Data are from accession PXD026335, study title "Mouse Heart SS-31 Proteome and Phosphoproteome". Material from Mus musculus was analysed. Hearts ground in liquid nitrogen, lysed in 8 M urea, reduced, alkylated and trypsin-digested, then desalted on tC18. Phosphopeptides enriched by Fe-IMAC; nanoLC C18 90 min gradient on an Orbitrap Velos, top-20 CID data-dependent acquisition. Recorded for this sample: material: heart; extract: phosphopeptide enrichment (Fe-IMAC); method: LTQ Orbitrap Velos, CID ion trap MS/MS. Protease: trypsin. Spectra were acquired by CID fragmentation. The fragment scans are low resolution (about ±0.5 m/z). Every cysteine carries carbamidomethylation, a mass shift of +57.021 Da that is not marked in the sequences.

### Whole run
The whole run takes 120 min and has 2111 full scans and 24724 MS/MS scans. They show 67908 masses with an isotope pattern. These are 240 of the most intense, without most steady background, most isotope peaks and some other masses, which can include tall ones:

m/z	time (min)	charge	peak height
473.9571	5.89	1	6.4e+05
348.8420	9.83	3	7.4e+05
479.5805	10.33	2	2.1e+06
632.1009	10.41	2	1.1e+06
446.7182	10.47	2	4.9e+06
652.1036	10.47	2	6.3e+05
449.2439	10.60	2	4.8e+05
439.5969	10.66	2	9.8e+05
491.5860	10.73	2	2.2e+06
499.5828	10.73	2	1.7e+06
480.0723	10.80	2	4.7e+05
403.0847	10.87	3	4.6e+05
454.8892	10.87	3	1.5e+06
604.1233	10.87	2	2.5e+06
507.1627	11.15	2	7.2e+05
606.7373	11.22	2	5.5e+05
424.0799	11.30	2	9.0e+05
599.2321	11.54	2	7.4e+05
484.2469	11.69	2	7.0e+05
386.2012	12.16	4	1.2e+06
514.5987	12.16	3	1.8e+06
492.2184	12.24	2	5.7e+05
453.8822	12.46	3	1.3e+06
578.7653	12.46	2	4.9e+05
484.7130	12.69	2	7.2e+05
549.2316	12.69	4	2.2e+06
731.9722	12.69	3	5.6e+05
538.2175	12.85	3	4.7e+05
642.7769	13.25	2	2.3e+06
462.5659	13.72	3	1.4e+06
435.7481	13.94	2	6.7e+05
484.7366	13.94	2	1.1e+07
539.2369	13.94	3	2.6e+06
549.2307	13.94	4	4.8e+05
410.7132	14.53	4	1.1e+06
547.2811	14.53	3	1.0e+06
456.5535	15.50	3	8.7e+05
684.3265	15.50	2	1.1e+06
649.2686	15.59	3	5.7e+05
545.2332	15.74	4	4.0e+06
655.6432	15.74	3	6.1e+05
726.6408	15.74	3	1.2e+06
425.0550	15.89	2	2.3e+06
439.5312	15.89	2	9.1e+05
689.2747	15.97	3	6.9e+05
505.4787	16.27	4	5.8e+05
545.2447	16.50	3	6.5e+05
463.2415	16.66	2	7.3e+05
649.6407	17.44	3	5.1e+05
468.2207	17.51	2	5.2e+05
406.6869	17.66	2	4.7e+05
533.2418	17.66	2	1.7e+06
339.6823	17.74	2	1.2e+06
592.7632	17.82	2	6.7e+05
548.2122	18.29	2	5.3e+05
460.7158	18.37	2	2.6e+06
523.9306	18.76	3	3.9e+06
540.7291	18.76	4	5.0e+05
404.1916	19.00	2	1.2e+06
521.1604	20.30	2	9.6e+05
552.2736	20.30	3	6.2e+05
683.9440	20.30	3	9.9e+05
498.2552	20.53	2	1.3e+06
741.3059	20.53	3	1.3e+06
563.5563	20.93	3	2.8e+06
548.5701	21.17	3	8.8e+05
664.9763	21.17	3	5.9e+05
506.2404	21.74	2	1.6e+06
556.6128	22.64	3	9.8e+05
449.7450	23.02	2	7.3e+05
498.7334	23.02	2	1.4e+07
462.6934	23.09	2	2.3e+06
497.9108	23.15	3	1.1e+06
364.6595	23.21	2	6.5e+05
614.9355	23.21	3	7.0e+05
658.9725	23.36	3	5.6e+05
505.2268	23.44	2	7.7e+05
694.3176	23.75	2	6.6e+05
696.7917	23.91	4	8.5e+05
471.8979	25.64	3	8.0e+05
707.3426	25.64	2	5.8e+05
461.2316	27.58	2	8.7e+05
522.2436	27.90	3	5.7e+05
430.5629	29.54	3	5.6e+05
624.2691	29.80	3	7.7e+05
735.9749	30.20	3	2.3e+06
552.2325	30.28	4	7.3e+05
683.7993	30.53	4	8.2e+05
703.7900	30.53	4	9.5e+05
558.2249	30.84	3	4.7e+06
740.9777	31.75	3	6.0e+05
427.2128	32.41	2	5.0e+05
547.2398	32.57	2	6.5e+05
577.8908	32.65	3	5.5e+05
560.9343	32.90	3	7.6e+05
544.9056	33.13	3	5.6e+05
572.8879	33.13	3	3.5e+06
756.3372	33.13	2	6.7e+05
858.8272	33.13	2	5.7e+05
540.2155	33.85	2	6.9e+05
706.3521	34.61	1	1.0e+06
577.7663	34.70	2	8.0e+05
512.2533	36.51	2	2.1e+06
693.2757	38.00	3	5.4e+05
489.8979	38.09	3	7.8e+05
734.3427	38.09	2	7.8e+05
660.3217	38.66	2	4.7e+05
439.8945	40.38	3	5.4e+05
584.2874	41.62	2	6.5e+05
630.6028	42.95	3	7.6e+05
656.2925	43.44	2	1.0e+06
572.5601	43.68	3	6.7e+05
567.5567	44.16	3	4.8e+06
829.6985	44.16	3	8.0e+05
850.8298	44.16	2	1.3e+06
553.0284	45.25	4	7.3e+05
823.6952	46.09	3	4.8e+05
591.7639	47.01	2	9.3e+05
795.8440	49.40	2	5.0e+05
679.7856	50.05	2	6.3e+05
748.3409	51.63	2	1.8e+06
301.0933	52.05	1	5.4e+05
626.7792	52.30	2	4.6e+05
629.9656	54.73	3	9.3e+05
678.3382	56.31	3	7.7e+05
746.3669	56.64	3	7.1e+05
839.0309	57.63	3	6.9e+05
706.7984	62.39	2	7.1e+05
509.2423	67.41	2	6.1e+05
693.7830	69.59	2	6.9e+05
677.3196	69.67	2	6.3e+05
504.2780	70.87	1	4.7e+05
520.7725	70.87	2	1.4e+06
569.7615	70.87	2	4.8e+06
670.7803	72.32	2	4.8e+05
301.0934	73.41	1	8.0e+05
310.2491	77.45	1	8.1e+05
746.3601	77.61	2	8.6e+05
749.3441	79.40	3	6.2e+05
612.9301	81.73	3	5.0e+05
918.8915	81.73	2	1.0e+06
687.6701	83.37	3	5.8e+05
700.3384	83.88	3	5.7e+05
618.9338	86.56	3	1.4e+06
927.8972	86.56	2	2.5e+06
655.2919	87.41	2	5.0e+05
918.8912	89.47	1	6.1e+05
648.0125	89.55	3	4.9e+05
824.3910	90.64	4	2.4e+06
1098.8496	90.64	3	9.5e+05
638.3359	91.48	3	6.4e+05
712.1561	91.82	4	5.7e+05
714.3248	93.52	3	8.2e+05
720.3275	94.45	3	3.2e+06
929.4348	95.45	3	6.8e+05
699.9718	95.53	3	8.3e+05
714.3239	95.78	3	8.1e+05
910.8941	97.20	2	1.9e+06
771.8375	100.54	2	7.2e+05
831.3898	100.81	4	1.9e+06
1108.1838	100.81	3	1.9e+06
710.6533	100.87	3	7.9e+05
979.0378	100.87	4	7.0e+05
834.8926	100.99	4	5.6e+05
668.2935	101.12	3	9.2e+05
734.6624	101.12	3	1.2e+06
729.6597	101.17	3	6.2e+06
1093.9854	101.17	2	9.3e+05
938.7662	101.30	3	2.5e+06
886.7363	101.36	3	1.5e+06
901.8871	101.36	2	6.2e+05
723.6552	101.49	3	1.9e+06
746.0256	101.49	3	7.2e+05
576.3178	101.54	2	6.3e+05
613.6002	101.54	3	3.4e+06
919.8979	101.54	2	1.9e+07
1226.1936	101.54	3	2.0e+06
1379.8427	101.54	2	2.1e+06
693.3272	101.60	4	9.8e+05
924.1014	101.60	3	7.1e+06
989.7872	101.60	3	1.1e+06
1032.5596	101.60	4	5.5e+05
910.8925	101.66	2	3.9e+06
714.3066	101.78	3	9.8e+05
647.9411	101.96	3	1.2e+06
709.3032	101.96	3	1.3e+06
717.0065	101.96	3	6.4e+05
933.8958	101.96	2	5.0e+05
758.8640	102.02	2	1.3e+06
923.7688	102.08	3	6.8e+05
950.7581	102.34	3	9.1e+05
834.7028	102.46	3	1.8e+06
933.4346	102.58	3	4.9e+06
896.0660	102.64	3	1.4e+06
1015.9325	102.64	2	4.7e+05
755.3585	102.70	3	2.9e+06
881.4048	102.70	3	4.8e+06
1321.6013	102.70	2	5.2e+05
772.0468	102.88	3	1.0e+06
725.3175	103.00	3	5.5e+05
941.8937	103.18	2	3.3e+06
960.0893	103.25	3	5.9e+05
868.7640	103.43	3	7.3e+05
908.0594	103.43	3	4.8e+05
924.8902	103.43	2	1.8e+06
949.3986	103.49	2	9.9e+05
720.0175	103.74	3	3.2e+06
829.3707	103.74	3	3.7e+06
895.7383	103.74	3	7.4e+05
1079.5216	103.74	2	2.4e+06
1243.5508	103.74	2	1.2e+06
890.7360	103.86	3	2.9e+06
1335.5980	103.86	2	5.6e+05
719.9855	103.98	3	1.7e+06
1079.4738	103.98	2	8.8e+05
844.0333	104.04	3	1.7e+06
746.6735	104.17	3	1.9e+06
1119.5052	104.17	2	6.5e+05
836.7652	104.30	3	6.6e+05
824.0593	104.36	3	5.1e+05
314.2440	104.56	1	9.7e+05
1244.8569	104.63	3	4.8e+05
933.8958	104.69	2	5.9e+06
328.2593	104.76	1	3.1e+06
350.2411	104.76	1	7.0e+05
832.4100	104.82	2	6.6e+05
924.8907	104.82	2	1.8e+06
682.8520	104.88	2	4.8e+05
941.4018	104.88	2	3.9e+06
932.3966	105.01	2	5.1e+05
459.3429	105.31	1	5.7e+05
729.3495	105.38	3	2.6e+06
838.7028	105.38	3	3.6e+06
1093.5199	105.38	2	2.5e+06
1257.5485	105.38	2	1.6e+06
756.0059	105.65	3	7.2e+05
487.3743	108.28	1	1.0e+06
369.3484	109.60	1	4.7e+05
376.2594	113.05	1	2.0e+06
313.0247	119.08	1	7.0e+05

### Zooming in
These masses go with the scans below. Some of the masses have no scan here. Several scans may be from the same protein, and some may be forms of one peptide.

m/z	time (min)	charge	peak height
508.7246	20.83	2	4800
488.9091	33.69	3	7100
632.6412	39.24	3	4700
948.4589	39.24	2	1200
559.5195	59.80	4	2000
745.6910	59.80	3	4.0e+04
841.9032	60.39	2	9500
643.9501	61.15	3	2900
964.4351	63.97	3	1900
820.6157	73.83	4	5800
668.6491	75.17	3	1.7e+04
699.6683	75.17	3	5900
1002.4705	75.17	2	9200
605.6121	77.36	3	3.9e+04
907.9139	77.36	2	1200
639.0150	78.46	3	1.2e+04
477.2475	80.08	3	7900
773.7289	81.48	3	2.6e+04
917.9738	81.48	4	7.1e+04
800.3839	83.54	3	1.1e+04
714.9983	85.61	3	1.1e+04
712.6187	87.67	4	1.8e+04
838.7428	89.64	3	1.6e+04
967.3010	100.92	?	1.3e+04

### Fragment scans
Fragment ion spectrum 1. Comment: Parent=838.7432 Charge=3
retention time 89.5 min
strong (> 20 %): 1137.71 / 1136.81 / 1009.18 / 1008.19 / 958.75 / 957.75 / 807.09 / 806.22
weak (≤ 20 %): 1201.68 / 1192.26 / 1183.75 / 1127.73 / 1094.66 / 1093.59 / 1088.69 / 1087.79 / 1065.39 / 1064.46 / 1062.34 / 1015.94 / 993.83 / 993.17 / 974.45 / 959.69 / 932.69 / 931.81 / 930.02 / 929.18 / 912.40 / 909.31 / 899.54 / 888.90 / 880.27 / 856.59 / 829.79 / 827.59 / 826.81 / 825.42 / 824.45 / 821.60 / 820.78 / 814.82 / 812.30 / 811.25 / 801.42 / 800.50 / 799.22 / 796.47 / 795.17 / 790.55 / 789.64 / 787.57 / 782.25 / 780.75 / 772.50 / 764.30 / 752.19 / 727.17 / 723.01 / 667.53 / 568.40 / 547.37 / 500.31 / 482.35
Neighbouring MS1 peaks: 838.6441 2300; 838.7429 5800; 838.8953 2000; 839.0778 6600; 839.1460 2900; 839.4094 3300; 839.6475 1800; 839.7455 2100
Sequence: IEGSITGPSVEIGT(ph)PDVDVHGLGGK
Certainty: probable, 90%
Alternative assignments: IEGSITGPS(ph)VEIGTPDVDVHGLGGK - outside chance, 5%
The doubt is over which residue is modified.
From: AHNAK nucleoprotein (Ahnak, E9Q616)
Annotation for the leading candidate: 568.40 y6; 667.53 y7; 782.25 y8; 1093.59 y11; 547.37 y11++; 723.01 y14++; 929.18 y18++; 957.75 y19++; 1008.19 y20++; 1064.46 y21++; 1136.81 y23++; 500.31 b5; 1183.75 b12; 1087.79 y23-H3PO4++; 824.45 b9-H2O; 993.83 b20-H3PO4++; 806.22 p-H3PO4+++; 1094.66 y11 isotope

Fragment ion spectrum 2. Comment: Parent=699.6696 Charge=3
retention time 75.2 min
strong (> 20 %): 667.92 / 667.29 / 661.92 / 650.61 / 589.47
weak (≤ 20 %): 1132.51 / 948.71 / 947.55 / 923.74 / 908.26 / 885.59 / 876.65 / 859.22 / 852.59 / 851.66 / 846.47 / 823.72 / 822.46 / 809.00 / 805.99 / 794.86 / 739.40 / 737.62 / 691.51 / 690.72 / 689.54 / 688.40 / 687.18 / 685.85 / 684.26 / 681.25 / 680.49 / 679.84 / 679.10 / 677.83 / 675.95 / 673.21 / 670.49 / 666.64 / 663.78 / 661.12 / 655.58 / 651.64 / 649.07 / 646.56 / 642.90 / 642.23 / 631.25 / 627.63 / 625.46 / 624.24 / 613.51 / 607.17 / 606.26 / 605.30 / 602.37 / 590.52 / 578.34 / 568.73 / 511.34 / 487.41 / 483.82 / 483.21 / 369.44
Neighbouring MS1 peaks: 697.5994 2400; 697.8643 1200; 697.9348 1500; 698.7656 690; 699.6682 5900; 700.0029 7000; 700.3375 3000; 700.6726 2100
Sequence: GPKLDIDT(ph)PDIDIHGPEGK
Certainty: secure, 99%
Alternative assignments: none
From: AHNAK nucleoprotein (Ahnak, E9Q616)
Annotation: 589.47 y11++; 679.84 y12++; 851.66 y15++; 908.26 y16++; 511.34 b5; 739.40 b7; 1132.51 b10; 805.99 b14++; 947.55 b17++; 822.46 b8-H3PO4; 624.24 y6 or b6; 688.40 b13-H3PO4++ or y13-H3PO4++; 737.62 b13++ or y13++; 667.29 p-H3PO4+++

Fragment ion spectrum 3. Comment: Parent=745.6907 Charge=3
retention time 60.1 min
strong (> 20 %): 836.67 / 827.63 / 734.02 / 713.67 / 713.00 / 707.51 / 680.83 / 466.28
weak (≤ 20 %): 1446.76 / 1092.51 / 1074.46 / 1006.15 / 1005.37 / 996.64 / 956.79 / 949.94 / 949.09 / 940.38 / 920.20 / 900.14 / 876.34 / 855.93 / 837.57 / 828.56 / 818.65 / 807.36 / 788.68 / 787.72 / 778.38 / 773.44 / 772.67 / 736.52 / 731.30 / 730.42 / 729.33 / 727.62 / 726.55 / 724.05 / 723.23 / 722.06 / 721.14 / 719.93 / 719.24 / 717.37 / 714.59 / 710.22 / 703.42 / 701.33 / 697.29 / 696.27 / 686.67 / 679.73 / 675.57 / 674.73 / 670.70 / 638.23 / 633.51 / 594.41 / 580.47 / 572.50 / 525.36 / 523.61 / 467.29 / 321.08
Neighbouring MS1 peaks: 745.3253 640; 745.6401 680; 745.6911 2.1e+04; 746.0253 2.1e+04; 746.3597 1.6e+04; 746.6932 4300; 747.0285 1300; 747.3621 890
Sequence: KPLSVS(ph)PSTDGLRSPS(ph)PPPR
Certainty: probable, 90%
Alternative assignments: none
From: Isoform 2 of Sorbin and SH3 domain-containing protein 2 (Sorbs2, Q3UTJ2-2) (or a close relative)
Annotation: 466.28 y4; 730.42 y6; 572.50 y10++; 1446.76 y13; 772.67 y14++; 855.93 y15++; 949.09 y17++; 703.42 y19+++; 525.36 b5; 876.34 b8; 1092.51 b10; 719.24 y7-H3PO4; 900.14 y17-H3PO4++; 594.41 b6-H3PO4; 778.38 b8-H3PO4; 1074.46 b10-H2O; 836.67 b16-H3PO4++; 1005.37 y18++ or y19-H3PO4++; 713.00 p-H3PO4+++; 467.29 y4 isotope; 731.30 y6 isotope

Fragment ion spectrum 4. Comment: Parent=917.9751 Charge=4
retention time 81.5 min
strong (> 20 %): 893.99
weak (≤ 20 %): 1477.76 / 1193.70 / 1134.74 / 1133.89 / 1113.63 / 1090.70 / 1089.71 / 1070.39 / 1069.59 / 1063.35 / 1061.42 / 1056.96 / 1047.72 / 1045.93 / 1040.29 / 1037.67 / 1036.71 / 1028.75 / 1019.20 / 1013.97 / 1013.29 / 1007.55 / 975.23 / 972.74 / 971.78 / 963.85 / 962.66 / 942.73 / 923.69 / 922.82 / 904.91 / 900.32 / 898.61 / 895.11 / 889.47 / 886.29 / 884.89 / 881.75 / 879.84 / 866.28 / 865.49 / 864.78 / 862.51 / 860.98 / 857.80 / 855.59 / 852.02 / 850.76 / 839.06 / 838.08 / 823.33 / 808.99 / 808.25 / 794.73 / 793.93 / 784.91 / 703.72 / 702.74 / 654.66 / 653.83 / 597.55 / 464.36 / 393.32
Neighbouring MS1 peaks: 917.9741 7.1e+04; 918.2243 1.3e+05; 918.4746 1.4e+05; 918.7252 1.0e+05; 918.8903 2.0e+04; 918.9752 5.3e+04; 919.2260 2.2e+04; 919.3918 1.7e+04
Sequence: (pyro)-QLPAAAPDKTEVTGDHIPTPQDLPQRKPSLVAS(ph)K
Certainty: uncertain, 40%
Alternative assignments: (pyro)-QLPAAAPDKTEVTGDHIPTPQDLPQRKPS(ph)LVASK - outside chance, 35%; (pyro)-QLPAAAPDKTEVTGDHIPT(ph)PQDLPQRKPSLVASK - outside chance, 20%
The doubt is over which residue is modified.
From: cAMP-regulated phosphoprotein 19 (Arpp19, P56212)
Annotation for the leading candidate: 702.74 y12++; 971.78 y17++; 1013.29 y27+++; 1045.93 y28+++; 1069.59 y29+++; 464.36 b5; 808.25 b16++; 864.78 b17++; 962.66 y17-H2O++; 1133.89 b22++ or y21-H3PO4++

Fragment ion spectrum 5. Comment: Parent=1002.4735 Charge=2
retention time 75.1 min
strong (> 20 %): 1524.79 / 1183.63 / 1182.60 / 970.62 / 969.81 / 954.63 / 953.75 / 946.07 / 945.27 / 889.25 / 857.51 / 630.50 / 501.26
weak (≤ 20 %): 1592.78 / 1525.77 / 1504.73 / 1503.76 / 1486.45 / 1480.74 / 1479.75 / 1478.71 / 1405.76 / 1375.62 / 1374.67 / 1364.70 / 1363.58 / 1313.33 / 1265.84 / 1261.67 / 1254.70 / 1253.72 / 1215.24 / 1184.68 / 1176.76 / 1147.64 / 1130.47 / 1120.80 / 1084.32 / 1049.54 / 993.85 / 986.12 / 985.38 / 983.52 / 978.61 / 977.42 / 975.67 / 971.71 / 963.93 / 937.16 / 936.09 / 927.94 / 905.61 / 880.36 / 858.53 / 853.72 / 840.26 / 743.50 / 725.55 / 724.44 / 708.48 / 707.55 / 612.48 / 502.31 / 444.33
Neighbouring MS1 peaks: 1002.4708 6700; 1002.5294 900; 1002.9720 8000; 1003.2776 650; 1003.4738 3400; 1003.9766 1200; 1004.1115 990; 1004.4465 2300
Sequence: VQANLDT(ph)PDINIEGPEAK
Certainty: secure, 99%
Alternative assignments: none
From: AHNAK nucleoprotein (Ahnak, E9Q616)
Annotation: 444.33 y4; 501.26 y5; 630.50 y6; 743.50 y7; 857.51 y8; 1182.60 y11; 1363.58 y12; 1478.71 y13; 853.72 y15++; 1147.64 b10; 1261.67 b11; 1374.67 b12; 1503.76 b13; 612.48 y6-H2O; 724.44 b7-H3PO4; 1049.54 b10-H3PO4; 1130.47 b10-NH3; 1405.76 b13-H3PO4; 953.75 p-H3PO4++; 502.31 y5 isotope; 858.53 y8 isotope; 1183.63 y11 isotope; 1364.70 y12 isotope; 1375.62 b12 isotope; 1479.75 y13 isotope; 1504.73 b13 isotope

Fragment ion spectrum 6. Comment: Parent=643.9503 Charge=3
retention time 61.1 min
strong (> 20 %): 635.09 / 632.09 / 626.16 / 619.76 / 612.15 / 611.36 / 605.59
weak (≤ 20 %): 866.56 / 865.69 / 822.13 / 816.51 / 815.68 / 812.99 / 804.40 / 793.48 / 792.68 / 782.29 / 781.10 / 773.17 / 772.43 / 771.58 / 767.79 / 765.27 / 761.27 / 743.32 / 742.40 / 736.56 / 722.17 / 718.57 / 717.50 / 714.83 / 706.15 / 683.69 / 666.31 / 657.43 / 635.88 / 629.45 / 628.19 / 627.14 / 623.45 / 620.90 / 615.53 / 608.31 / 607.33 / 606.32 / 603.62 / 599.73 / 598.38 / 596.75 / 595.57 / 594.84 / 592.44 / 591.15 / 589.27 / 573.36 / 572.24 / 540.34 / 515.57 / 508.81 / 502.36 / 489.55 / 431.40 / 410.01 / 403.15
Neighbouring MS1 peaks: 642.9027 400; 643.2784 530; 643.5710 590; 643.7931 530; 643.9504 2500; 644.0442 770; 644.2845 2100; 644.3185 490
Sequence: LPS(ph)GSGPAS(ph)PTTGSAVDIR
Certainty: outside chance, 35%
Alternative assignments: LPSGS(ph)GPAS(ph)PTTGSAVDIR - outside chance, 35%
The doubt is over which residue is modified.
From: AHNAK nucleoprotein (Ahnak, E9Q616), if the peptide is right
Annotation for the leading candidate: 403.15 y3; 502.36 y4; 573.36 y5; 717.50 y7; 773.17 b17-H3PO4++; 611.36 p-H3PO4+++

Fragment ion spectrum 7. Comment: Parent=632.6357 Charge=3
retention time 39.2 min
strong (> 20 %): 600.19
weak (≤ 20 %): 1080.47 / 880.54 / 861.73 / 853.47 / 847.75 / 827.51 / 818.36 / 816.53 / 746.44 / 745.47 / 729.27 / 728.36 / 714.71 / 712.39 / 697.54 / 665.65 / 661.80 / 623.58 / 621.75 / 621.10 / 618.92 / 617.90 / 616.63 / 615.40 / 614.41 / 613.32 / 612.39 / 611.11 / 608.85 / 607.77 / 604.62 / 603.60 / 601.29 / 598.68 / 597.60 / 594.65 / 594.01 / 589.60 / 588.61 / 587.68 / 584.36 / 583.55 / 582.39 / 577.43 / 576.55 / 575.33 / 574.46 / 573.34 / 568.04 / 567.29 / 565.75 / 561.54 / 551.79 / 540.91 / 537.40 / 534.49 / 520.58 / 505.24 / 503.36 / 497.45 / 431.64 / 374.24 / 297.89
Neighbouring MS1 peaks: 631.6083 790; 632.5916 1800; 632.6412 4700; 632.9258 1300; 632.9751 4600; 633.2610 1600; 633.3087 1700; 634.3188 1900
Sequence: PAEPPSTTVEAANGAEQAR
Certainty: probable, 90%
Alternative assignments: none
From: Smoothelin (Smtn, A0AAQ4VMU7)
Annotation: 503.36 y4; 574.46 y5; 745.47 y7; 608.85 y12++; 505.24 b10++; 540.91 b11++; 661.80 b14++; 697.54 b15++; 613.32 y6-H2O; 728.36 y7-NH3; 567.29 b12-H2O++; 600.19 y12-H2O++ or y12-NH3++; 575.33 y5 isotope; 746.44 y7 isotope

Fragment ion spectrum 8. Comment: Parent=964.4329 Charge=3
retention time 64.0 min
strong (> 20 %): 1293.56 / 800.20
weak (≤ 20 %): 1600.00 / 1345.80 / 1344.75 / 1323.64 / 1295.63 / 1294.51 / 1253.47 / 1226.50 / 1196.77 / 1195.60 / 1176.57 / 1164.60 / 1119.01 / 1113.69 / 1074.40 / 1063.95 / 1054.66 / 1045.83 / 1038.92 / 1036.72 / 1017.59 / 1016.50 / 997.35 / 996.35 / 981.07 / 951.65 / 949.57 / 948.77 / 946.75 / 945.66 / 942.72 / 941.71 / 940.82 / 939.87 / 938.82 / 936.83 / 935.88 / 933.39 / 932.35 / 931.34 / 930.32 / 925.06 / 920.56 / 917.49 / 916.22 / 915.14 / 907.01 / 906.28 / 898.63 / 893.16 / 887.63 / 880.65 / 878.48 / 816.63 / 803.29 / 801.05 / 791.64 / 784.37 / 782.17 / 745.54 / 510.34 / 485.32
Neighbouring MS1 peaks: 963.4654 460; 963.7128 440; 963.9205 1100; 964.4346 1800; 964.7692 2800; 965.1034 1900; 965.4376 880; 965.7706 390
Sequence: RSS(ph)LMEPDPAEPPSTTVEAANGAEQAR
Certainty: uncertain, 45%
Alternative assignments: RS(ph)SLMEPDPAEPPSTTVEAANGAEQAR - uncertain, 45%
The doubt is over which residue is modified.
From: Smoothelin (Smtn, A0AAQ4VMU7)
Annotation for the leading candidate: 745.54 y7; 816.63 y8; 887.63 y9; 1016.50 y10; 800.20 y16++; 948.77 y19++; 1054.66 y21++; 1119.01 y22++; 784.37 b6; 996.35 b8; 1164.60 b10; 1293.56 b11; 938.82 b17++; 1323.64 b25++; 485.32 y4-H2O; 1195.60 b11-H3PO4; 997.35 b8 isotope; 1017.59 y10 isotope; 1196.77 b11-H3PO4 isotope; 1294.51 b11 isotope

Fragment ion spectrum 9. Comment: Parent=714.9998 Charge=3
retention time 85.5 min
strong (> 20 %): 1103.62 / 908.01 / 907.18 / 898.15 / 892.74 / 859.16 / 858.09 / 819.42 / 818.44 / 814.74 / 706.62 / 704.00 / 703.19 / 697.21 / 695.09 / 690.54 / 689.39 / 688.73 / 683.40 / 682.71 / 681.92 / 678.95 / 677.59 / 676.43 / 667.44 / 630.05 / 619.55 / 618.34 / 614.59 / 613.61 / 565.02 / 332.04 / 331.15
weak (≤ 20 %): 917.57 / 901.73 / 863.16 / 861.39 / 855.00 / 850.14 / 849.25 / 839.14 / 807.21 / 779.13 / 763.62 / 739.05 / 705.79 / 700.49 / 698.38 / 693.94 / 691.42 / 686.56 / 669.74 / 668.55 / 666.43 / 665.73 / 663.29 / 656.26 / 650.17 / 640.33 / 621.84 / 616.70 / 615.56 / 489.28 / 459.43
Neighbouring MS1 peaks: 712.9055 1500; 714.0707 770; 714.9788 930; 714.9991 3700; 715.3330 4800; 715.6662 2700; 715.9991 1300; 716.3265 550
Sequence: S(ph)SKASLGSLEGEVEAEASSPK
Certainty: outside chance, 30%
Alternative assignments: SSKAS(ph)LGSLEGEVEAEASSPK - outside chance, 30%; SS(ph)KASLGSLEGEVEAEASSPK - outside chance, 25%; SSKASLGS(ph)LEGEVEAEASSPK - outside chance, 15%
The doubt is over which residue is modified.
From: AHNAK nucleoprotein (Ahnak, E9Q616)
Annotation for the leading candidate: 331.15 y3; 489.28 y5; 618.34 y6; 689.39 y7; 818.44 y8; 917.57 y9; 459.43 y9++; 1103.62 y11; 663.29 b13++; 763.62 b15++; 907.18 b18++; 700.49 b8-H3PO4; 565.02 b12-H3PO4++; 678.95 b14-H3PO4++; 779.13 b16-H3PO4++; 814.74 b17-H3PO4++; 858.09 b18-H3PO4++; 898.15 b18-H2O++; 901.73 b19-H3PO4++; 682.71 p-H3PO4+++; 819.42 y8 isotope

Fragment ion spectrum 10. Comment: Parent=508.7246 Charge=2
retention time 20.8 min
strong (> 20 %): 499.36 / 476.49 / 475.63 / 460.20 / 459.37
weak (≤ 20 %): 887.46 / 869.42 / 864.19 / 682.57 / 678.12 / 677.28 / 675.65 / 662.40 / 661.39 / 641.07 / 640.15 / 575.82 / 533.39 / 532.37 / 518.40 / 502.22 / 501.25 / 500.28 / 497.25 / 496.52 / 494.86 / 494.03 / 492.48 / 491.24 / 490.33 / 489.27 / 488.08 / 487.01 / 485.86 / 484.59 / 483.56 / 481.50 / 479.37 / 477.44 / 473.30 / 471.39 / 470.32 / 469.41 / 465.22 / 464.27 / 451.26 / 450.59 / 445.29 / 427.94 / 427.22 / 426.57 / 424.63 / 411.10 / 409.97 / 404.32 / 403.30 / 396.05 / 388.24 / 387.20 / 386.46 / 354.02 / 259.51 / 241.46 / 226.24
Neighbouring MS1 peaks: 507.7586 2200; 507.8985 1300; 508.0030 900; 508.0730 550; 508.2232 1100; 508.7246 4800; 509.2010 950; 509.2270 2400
Sequence: unknown

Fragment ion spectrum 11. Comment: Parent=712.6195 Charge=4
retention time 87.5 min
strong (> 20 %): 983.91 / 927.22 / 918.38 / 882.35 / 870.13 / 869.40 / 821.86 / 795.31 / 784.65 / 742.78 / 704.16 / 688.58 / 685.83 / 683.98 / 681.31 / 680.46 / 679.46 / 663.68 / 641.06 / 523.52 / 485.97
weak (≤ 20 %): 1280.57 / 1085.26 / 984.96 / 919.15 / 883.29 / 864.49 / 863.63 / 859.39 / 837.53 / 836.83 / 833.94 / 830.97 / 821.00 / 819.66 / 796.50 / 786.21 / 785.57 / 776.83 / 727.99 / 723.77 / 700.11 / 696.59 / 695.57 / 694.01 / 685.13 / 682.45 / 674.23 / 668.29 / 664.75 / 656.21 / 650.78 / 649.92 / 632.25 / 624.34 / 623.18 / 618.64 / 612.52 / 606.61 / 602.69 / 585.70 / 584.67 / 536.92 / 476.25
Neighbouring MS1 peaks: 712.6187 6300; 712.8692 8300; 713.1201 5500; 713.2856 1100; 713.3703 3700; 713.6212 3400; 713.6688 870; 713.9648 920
Sequence: NKPRPPSLSLLGGHLPSTLSDGPSS(ph)PR
Certainty: favoured, 75%
Alternative assignments: NKPRPPSLSLLGGHLPSTLSDGPS(ph)SPR - outside chance, 25%
The doubt is over which residue is modified.
From: Cdc42-interacting protein 4 (Trip10, Q8CJ53)
Annotation for the leading candidate: 623.18 y5; 680.46 y6; 795.31 y7; 882.35 y8; 1280.57 y12; 869.40 y25+++; 727.99 b14++; 485.97 b14+++; 784.65 b15++; 523.52 b15+++; 983.91 b19++; 742.78 b22+++; 927.22 b18++ or y18-H2O++; 688.58 p-H3PO4++++; 624.34 y5 isotope; 681.31 y6 isotope; 796.50 y7 isotope; 883.29 y8 isotope

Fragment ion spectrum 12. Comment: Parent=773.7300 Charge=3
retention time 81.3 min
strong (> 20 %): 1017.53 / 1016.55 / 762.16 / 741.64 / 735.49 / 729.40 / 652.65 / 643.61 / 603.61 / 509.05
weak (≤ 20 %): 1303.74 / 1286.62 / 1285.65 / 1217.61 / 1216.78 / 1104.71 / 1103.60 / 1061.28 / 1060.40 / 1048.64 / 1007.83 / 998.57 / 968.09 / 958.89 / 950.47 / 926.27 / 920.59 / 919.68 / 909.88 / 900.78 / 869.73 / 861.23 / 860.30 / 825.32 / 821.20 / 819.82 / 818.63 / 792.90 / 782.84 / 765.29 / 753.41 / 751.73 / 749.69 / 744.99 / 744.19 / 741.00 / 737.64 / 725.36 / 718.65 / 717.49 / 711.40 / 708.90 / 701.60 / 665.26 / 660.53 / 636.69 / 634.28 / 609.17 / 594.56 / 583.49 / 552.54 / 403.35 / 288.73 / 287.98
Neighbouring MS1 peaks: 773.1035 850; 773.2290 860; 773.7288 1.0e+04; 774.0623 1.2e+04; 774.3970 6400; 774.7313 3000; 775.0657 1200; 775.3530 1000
Sequence: TVIRLPS(ph)GSGPASPTTGSAVDIR
Certainty: favoured, 65%
Alternative assignments: TVIRLPSGS(ph)GPASPTTGSAVDIR - outside chance, 30%
The doubt is over which residue is modified.
From: AHNAK nucleoprotein (Ahnak, E9Q616)
Annotation for the leading candidate: 403.35 y3; 660.53 y6; 717.49 y7; 818.63 y8; 919.68 y9; 1016.55 y10; 509.05 y10++; 1103.60 y11; 552.54 y11++; 636.69 y13++; 1060.40 y21++; 583.49 b5; 1048.64 b10; 1216.78 b12; 609.17 b12++; 1303.74 b13; 652.65 b13++; 751.73 b15++; 998.57 y10-H2O; 749.69 b7-H3PO4; 1285.65 b13-H2O; 603.61 b13-H3PO4++; 825.32 b18-H3PO4++; 900.78 b19-H2O++; 718.65 y7 isotope; 1017.53 y10 isotope; 1104.71 y11 isotope; 1217.61 b12 isotope; 1286.62 b13-H2O isotope

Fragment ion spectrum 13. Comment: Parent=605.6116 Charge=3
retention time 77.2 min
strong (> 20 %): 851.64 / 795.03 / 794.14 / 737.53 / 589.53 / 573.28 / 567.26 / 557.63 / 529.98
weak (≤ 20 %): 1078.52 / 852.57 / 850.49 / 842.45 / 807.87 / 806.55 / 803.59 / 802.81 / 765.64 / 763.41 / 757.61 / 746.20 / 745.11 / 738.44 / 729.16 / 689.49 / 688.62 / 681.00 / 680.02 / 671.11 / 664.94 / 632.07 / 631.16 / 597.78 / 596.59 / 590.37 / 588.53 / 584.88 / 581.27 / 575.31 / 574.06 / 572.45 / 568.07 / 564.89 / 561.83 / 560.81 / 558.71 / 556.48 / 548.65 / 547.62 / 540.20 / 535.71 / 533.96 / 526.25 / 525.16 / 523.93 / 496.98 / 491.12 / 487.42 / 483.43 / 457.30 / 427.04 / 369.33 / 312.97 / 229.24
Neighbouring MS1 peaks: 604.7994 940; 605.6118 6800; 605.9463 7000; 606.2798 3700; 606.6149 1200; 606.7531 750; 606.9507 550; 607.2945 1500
Compared with scan 2, this peptide measures about 282.17 Da lighter. The peaks in common include that scan's y11++, y12++ and y15++. Shifted by that mass, divided by the ion's charge: that scan's b7 to 457.30 (b4 here), b10 to 850.49 (b7 here), b14++ to 664.94 (b11++ here), b17++ to 806.55 (b14++ here).
Sequence: LDIDT(ph)PDIDIHGPEGK
Certainty: secure, 99%
Alternative assignments: none
From: AHNAK nucleoprotein (Ahnak, E9Q616)
Annotation: 487.42 y5; 369.33 y7++; 483.43 y9++; 589.53 y11++; 680.02 y12++; 794.14 y14++; 529.98 y14+++; 851.64 y15++; 457.30 b4; 850.49 b7; 1078.52 b9; 596.59 b10++; 664.94 b11++; 806.55 b14++; 631.16 y12-H3PO4++; 688.62 y13-H3PO4++; 745.11 y14-H3PO4++; 757.61 b14-H3PO4++; 540.20 b5-H3PO4 or b9++; 737.53 y7 or y13++; 573.28 p-H3PO4+++

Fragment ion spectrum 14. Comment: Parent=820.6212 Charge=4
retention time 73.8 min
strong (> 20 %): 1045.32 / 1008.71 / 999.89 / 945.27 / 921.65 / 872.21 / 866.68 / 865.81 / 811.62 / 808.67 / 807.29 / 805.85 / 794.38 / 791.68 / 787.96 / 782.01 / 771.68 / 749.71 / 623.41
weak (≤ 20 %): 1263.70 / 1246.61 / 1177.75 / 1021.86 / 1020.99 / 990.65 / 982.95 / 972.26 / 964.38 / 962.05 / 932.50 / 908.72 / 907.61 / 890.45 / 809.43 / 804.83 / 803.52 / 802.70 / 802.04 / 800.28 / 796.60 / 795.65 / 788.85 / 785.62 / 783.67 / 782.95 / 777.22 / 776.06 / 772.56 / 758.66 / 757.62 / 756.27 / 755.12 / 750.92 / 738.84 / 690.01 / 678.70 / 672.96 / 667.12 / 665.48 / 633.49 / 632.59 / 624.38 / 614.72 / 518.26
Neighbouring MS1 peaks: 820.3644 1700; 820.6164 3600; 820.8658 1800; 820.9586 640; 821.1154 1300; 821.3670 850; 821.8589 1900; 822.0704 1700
Sequence: HRSNSFSDEREFS(ph)APSTPTGTLEFAGGDAK picked at isotope +1
Certainty: outside chance, 30%
Alternative assignments: HRS(ph)NSFSDEREFSAPSTPTGTLEFAGGDAK picked at isotope +1 - outside chance, 15%; HRSNS(ph)FSDEREFSAPSTPTGTLEFAGGDAK picked at isotope +1 - outside chance, 15%; HRSNSFS(ph)DEREFSAPSTPTGTLEFAGGDAK picked at isotope +1 - outside chance, 15%
The doubt is over which residue is modified.
From: AHNAK nucleoprotein (Ahnak, E9Q616), if the peptide is right
Annotation for the leading candidate: 518.26 y6; 665.48 y7; 794.38 y8; 907.61 y9; 1263.70 y13; 783.67 y22+++; 791.68 b21+++; 890.45 y9-NH3; 1246.61 y13-NH3; 865.81 b14++ or b15-H3PO4++; 982.95 y20-H3PO4++ or b27+++; 1008.71 b17++ or y10

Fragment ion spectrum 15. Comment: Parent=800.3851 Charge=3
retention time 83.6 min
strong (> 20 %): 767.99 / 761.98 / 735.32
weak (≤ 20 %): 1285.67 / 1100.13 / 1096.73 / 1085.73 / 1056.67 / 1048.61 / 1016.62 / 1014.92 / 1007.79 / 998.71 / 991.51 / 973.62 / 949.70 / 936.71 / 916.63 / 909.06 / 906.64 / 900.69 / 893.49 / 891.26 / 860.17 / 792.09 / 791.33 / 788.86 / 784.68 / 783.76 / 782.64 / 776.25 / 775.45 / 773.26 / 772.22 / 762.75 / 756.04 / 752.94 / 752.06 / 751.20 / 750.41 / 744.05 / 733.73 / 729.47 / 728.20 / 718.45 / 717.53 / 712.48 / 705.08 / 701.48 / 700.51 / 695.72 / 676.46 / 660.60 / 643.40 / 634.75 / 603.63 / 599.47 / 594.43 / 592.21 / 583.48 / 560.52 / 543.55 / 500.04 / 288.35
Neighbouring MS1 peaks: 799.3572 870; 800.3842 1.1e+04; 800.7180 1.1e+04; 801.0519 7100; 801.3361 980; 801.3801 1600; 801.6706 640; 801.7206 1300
Sequence: TVIRLPS(ph)GSGPAS(ph)PTTGSAVDIR
Certainty: favoured, 65%
Alternative assignments: TVIRLPSGS(ph)GPAS(ph)PTTGSAVDIR - outside chance, 30%
The doubt is over which residue is modified.
From: AHNAK nucleoprotein (Ahnak, E9Q616)
Annotation for the leading candidate: 288.35 y2; 660.60 y6; 717.53 y7; 1016.62 y10; 676.46 y13++; 705.08 y14++; 909.06 y18++; 1100.13 y21++; 583.48 b5; 991.51 b9; 1048.61 b10; 949.70 b19++; 1056.67 b21++; 700.51 y7-NH3; 998.71 y10-H2O; 1085.73 y11-H3PO4; 543.55 y11-H3PO4++; 916.63 y19-H3PO4++; 1285.67 b13-H3PO4; 1007.79 b21-H3PO4++; 767.99 p-H3PO4+++; 718.45 y7 isotope

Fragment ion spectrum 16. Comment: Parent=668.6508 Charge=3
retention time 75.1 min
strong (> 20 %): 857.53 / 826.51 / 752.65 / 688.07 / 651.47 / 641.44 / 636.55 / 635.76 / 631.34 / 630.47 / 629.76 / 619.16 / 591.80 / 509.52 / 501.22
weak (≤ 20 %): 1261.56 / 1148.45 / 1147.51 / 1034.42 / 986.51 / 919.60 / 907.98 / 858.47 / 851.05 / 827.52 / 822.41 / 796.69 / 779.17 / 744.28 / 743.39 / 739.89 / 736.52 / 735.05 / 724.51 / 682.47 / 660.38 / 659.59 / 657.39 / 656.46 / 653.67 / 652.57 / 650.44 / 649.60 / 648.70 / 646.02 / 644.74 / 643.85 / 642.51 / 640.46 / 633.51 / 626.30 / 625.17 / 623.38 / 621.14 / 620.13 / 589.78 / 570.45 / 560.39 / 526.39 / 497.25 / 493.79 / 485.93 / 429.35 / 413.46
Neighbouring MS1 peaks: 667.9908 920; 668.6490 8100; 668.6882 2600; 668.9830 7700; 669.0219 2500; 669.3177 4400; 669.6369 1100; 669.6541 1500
Same neutral mass as scan 5, at another charge and at about the same time. The peaks in common include that scan's b10, b11, y5, y6, y7 and y8.
Sequence: VQANLDT(ph)PDINIEGPEAK
Certainty: secure, 99%
Alternative assignments: none
From: AHNAK nucleoprotein (Ahnak, E9Q616)
Annotation: 501.22 y5; 630.47 y6; 743.39 y7; 857.53 y8; 485.93 y9++; 591.80 y11++; 682.47 y12++; 739.89 y13++; 796.69 y14++; 413.46 b4; 526.39 b5; 641.44 b6; 822.41 b7; 919.60 b8; 1034.42 b9; 1147.51 b10; 1261.56 b11; 688.07 b12++; 752.65 b13++; 633.51 y12-H3PO4++; 623.38 b6-H2O; 635.76 p-H3PO4+++; 642.51 b6 isotope; 858.47 y8 isotope; 1148.45 b10 isotope

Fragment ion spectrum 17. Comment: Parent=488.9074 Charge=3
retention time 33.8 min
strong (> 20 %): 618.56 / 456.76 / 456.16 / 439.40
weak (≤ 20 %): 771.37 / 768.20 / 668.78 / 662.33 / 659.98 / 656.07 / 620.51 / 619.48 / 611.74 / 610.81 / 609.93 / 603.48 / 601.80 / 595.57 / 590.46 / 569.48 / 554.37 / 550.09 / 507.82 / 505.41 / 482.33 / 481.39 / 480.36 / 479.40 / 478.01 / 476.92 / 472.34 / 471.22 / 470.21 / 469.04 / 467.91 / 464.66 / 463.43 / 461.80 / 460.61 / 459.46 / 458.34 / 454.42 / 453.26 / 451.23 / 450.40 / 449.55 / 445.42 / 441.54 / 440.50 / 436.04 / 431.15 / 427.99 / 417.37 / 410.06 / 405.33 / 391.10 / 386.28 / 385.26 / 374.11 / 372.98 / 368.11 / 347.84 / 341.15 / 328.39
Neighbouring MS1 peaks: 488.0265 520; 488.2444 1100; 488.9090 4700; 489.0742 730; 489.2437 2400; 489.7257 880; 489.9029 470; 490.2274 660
Sequence: GDIIGVEGNPGKT(ph)K
Certainty: outside chance, 35%
Alternative assignments: none
From: Lysine--tRNA ligase (Kars1, Q99MN1), if the peptide is right
Annotation: 470.21 y13+++; 476.92 b10++; 569.48 b12++; 427.99 b9++ or a5

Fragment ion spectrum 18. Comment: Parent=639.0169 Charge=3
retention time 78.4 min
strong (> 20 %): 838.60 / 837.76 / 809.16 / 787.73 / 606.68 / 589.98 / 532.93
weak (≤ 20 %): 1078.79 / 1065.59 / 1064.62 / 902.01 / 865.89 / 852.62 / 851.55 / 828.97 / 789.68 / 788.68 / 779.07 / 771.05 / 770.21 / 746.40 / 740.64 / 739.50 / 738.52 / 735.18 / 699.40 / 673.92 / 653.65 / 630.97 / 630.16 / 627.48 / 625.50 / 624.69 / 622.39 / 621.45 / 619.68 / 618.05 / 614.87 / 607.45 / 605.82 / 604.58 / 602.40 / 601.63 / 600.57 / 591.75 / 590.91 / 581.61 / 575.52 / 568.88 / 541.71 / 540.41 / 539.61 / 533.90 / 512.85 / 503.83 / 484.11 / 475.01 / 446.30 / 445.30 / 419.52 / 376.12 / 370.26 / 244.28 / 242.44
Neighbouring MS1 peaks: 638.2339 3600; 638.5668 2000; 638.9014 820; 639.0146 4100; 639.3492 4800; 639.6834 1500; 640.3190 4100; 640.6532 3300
Sequence: LKGPDINLPEVSVKT(ph)PK
Certainty: probable, 90%
Alternative assignments: LKGPDINLPEVS(ph)VKTPK - outside chance, 10%
The doubt is over which residue is modified.
From: AHNAK nucleoprotein (Ahnak, E9Q616)
Annotation for the leading candidate: 244.28 y2; 739.50 y6; 1064.62 y9; 532.93 y9++; 809.16 y14++; 837.76 y15++; 601.63 y16+++; 242.44 b2; 738.52 b7; 851.55 b8; 539.61 b10++; 787.73 b15-H3PO4++; 606.68 p-H3PO4+++; 1065.59 y9 isotope

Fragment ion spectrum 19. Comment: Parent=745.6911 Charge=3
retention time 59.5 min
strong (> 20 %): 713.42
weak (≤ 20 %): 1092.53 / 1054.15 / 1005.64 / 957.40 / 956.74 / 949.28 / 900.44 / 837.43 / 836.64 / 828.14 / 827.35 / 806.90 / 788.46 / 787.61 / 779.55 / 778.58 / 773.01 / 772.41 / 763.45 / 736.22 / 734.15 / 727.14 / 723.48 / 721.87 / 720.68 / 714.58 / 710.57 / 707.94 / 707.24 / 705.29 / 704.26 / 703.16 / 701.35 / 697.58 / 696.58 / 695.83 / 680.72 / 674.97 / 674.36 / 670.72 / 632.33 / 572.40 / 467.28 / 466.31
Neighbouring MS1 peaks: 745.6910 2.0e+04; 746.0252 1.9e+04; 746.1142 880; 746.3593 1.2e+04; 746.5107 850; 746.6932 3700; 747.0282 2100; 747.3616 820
The same precursor as scan 3. The peaks in common include scan 3's y4, y10++ and y19+++.
Sequence: KPLSVS(ph)PSTDGLRSPS(ph)PPPR
Certainty: favoured, 75%
Alternative assignments: KPLSVS(ph)PSTDGLRS(ph)PSPPPR - outside chance, 10%; KPLS(ph)VSPSTDGLRSPS(ph)PPPR - outside chance, 10%
The doubt is over which residue is modified.
From: Isoform 2 of Sorbin and SH3 domain-containing protein 2 (Sorbs2, Q3UTJ2-2) (or a close relative)
Annotation for the leading candidate: 466.31 y4; 572.40 y10++; 680.72 y12++; 703.16 y19+++; 674.97 y13-H3PO4++; 956.74 y18-H3PO4++; 836.64 b16-H3PO4++; 713.42 p-H3PO4+++; 467.28 y4 isotope

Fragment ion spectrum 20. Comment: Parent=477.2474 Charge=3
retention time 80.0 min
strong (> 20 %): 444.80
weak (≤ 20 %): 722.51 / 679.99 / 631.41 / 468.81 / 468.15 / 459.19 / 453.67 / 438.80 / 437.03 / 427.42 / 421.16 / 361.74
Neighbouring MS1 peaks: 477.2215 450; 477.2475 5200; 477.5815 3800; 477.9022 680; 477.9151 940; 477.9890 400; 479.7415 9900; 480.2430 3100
Sequence: APKIS(ph)MPDLHLK
Certainty: probable, 90%
Alternative assignments: none
From: AHNAK nucleoprotein (Ahnak, E9Q616)
Annotation: 722.51 y6; 361.74 y6++; 427.42 y7++; 679.99 y11++; 453.67 y11+++; 444.80 p-H3PO4+++

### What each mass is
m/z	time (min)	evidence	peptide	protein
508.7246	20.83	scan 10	unlabelled	-
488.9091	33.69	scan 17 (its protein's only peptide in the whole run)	GDIIGVEGNPGKT(ph)K (only a guess)	Kars1, if the peptide is right (rests on one peptide)
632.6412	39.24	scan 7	PAEPPSTTVEAANGAEQAR	Smtn
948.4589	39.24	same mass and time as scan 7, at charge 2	PAEPPSTTVEAANGAEQAR	Smtn
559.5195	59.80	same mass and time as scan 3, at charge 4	KPLSVS(ph)PSTDGLRSPS(ph)PPPR	Sorbs2 (or a close relative)
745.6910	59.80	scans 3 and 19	KPLSVS(ph)PSTDGLRSPS(ph)PPPR	Sorbs2 (or a close relative)
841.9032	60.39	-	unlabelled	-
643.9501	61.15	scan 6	LPS(ph)GSGPAS(ph)PTTGSAVDIR (only a guess)	Ahnak, if the peptide is right
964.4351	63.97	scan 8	RSS(ph)LMEPDPAEPPSTTVEAANGAEQAR (site uncertain)	Smtn
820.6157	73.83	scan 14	HRSNSFSDEREFS(ph)APSTPTGTLEFAGGDAK picked at isotope +1 (only a guess)	Ahnak, if the peptide is right
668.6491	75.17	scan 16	VQANLDT(ph)PDINIEGPEAK	Ahnak
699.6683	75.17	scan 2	GPKLDIDT(ph)PDIDIHGPEGK	Ahnak
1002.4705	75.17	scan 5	VQANLDT(ph)PDINIEGPEAK	Ahnak
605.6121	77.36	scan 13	LDIDT(ph)PDIDIHGPEGK	Ahnak
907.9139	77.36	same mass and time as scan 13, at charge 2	LDIDT(ph)PDIDIHGPEGK	Ahnak
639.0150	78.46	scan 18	LKGPDINLPEVSVKT(ph)PK (site uncertain)	Ahnak
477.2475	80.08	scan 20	APKIS(ph)MPDLHLK	Ahnak
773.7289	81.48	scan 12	TVIRLPS(ph)GSGPASPTTGSAVDIR (site uncertain)	Ahnak
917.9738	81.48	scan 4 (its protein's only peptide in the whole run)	(pyro)-QLPAAAPDKTEVTGDHIPTPQDLPQRKPSLVAS(ph)K (site uncertain)	Arpp19 (rests on one peptide)
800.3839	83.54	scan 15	TVIRLPS(ph)GSGPAS(ph)PTTGSAVDIR (site uncertain)	Ahnak
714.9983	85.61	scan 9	S(ph)SKASLGSLEGEVEAEASSPK (site uncertain)	Ahnak
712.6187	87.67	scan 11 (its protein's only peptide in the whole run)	NKPRPPSLSLLGGHLPSTLSDGPSS(ph)PR (site uncertain)	Trip10 (rests on one peptide)
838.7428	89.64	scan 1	IEGSITGPSVEIGT(ph)PDVDVHGLGGK (site uncertain)	Ahnak
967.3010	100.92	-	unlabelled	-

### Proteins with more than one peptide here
- Scans 1, 2, 5, 9, 12, 13, 15, 16, 18 and 20: 8 peptides of AHNAK nucleoprotein (Ahnak, E9Q616). These scans cover residues 205-227, 410-434, 681-697, 1317-1328, 4335-4353, 4944-4961 and 5518-5538 of its 5656 residues. Scans 6 and 14 may belong here too.
- Scans 7 and 8: 2 peptides of Smoothelin (Smtn, A0AAQ4VMU7). These scans cover residues 140-166 of its 522 residues.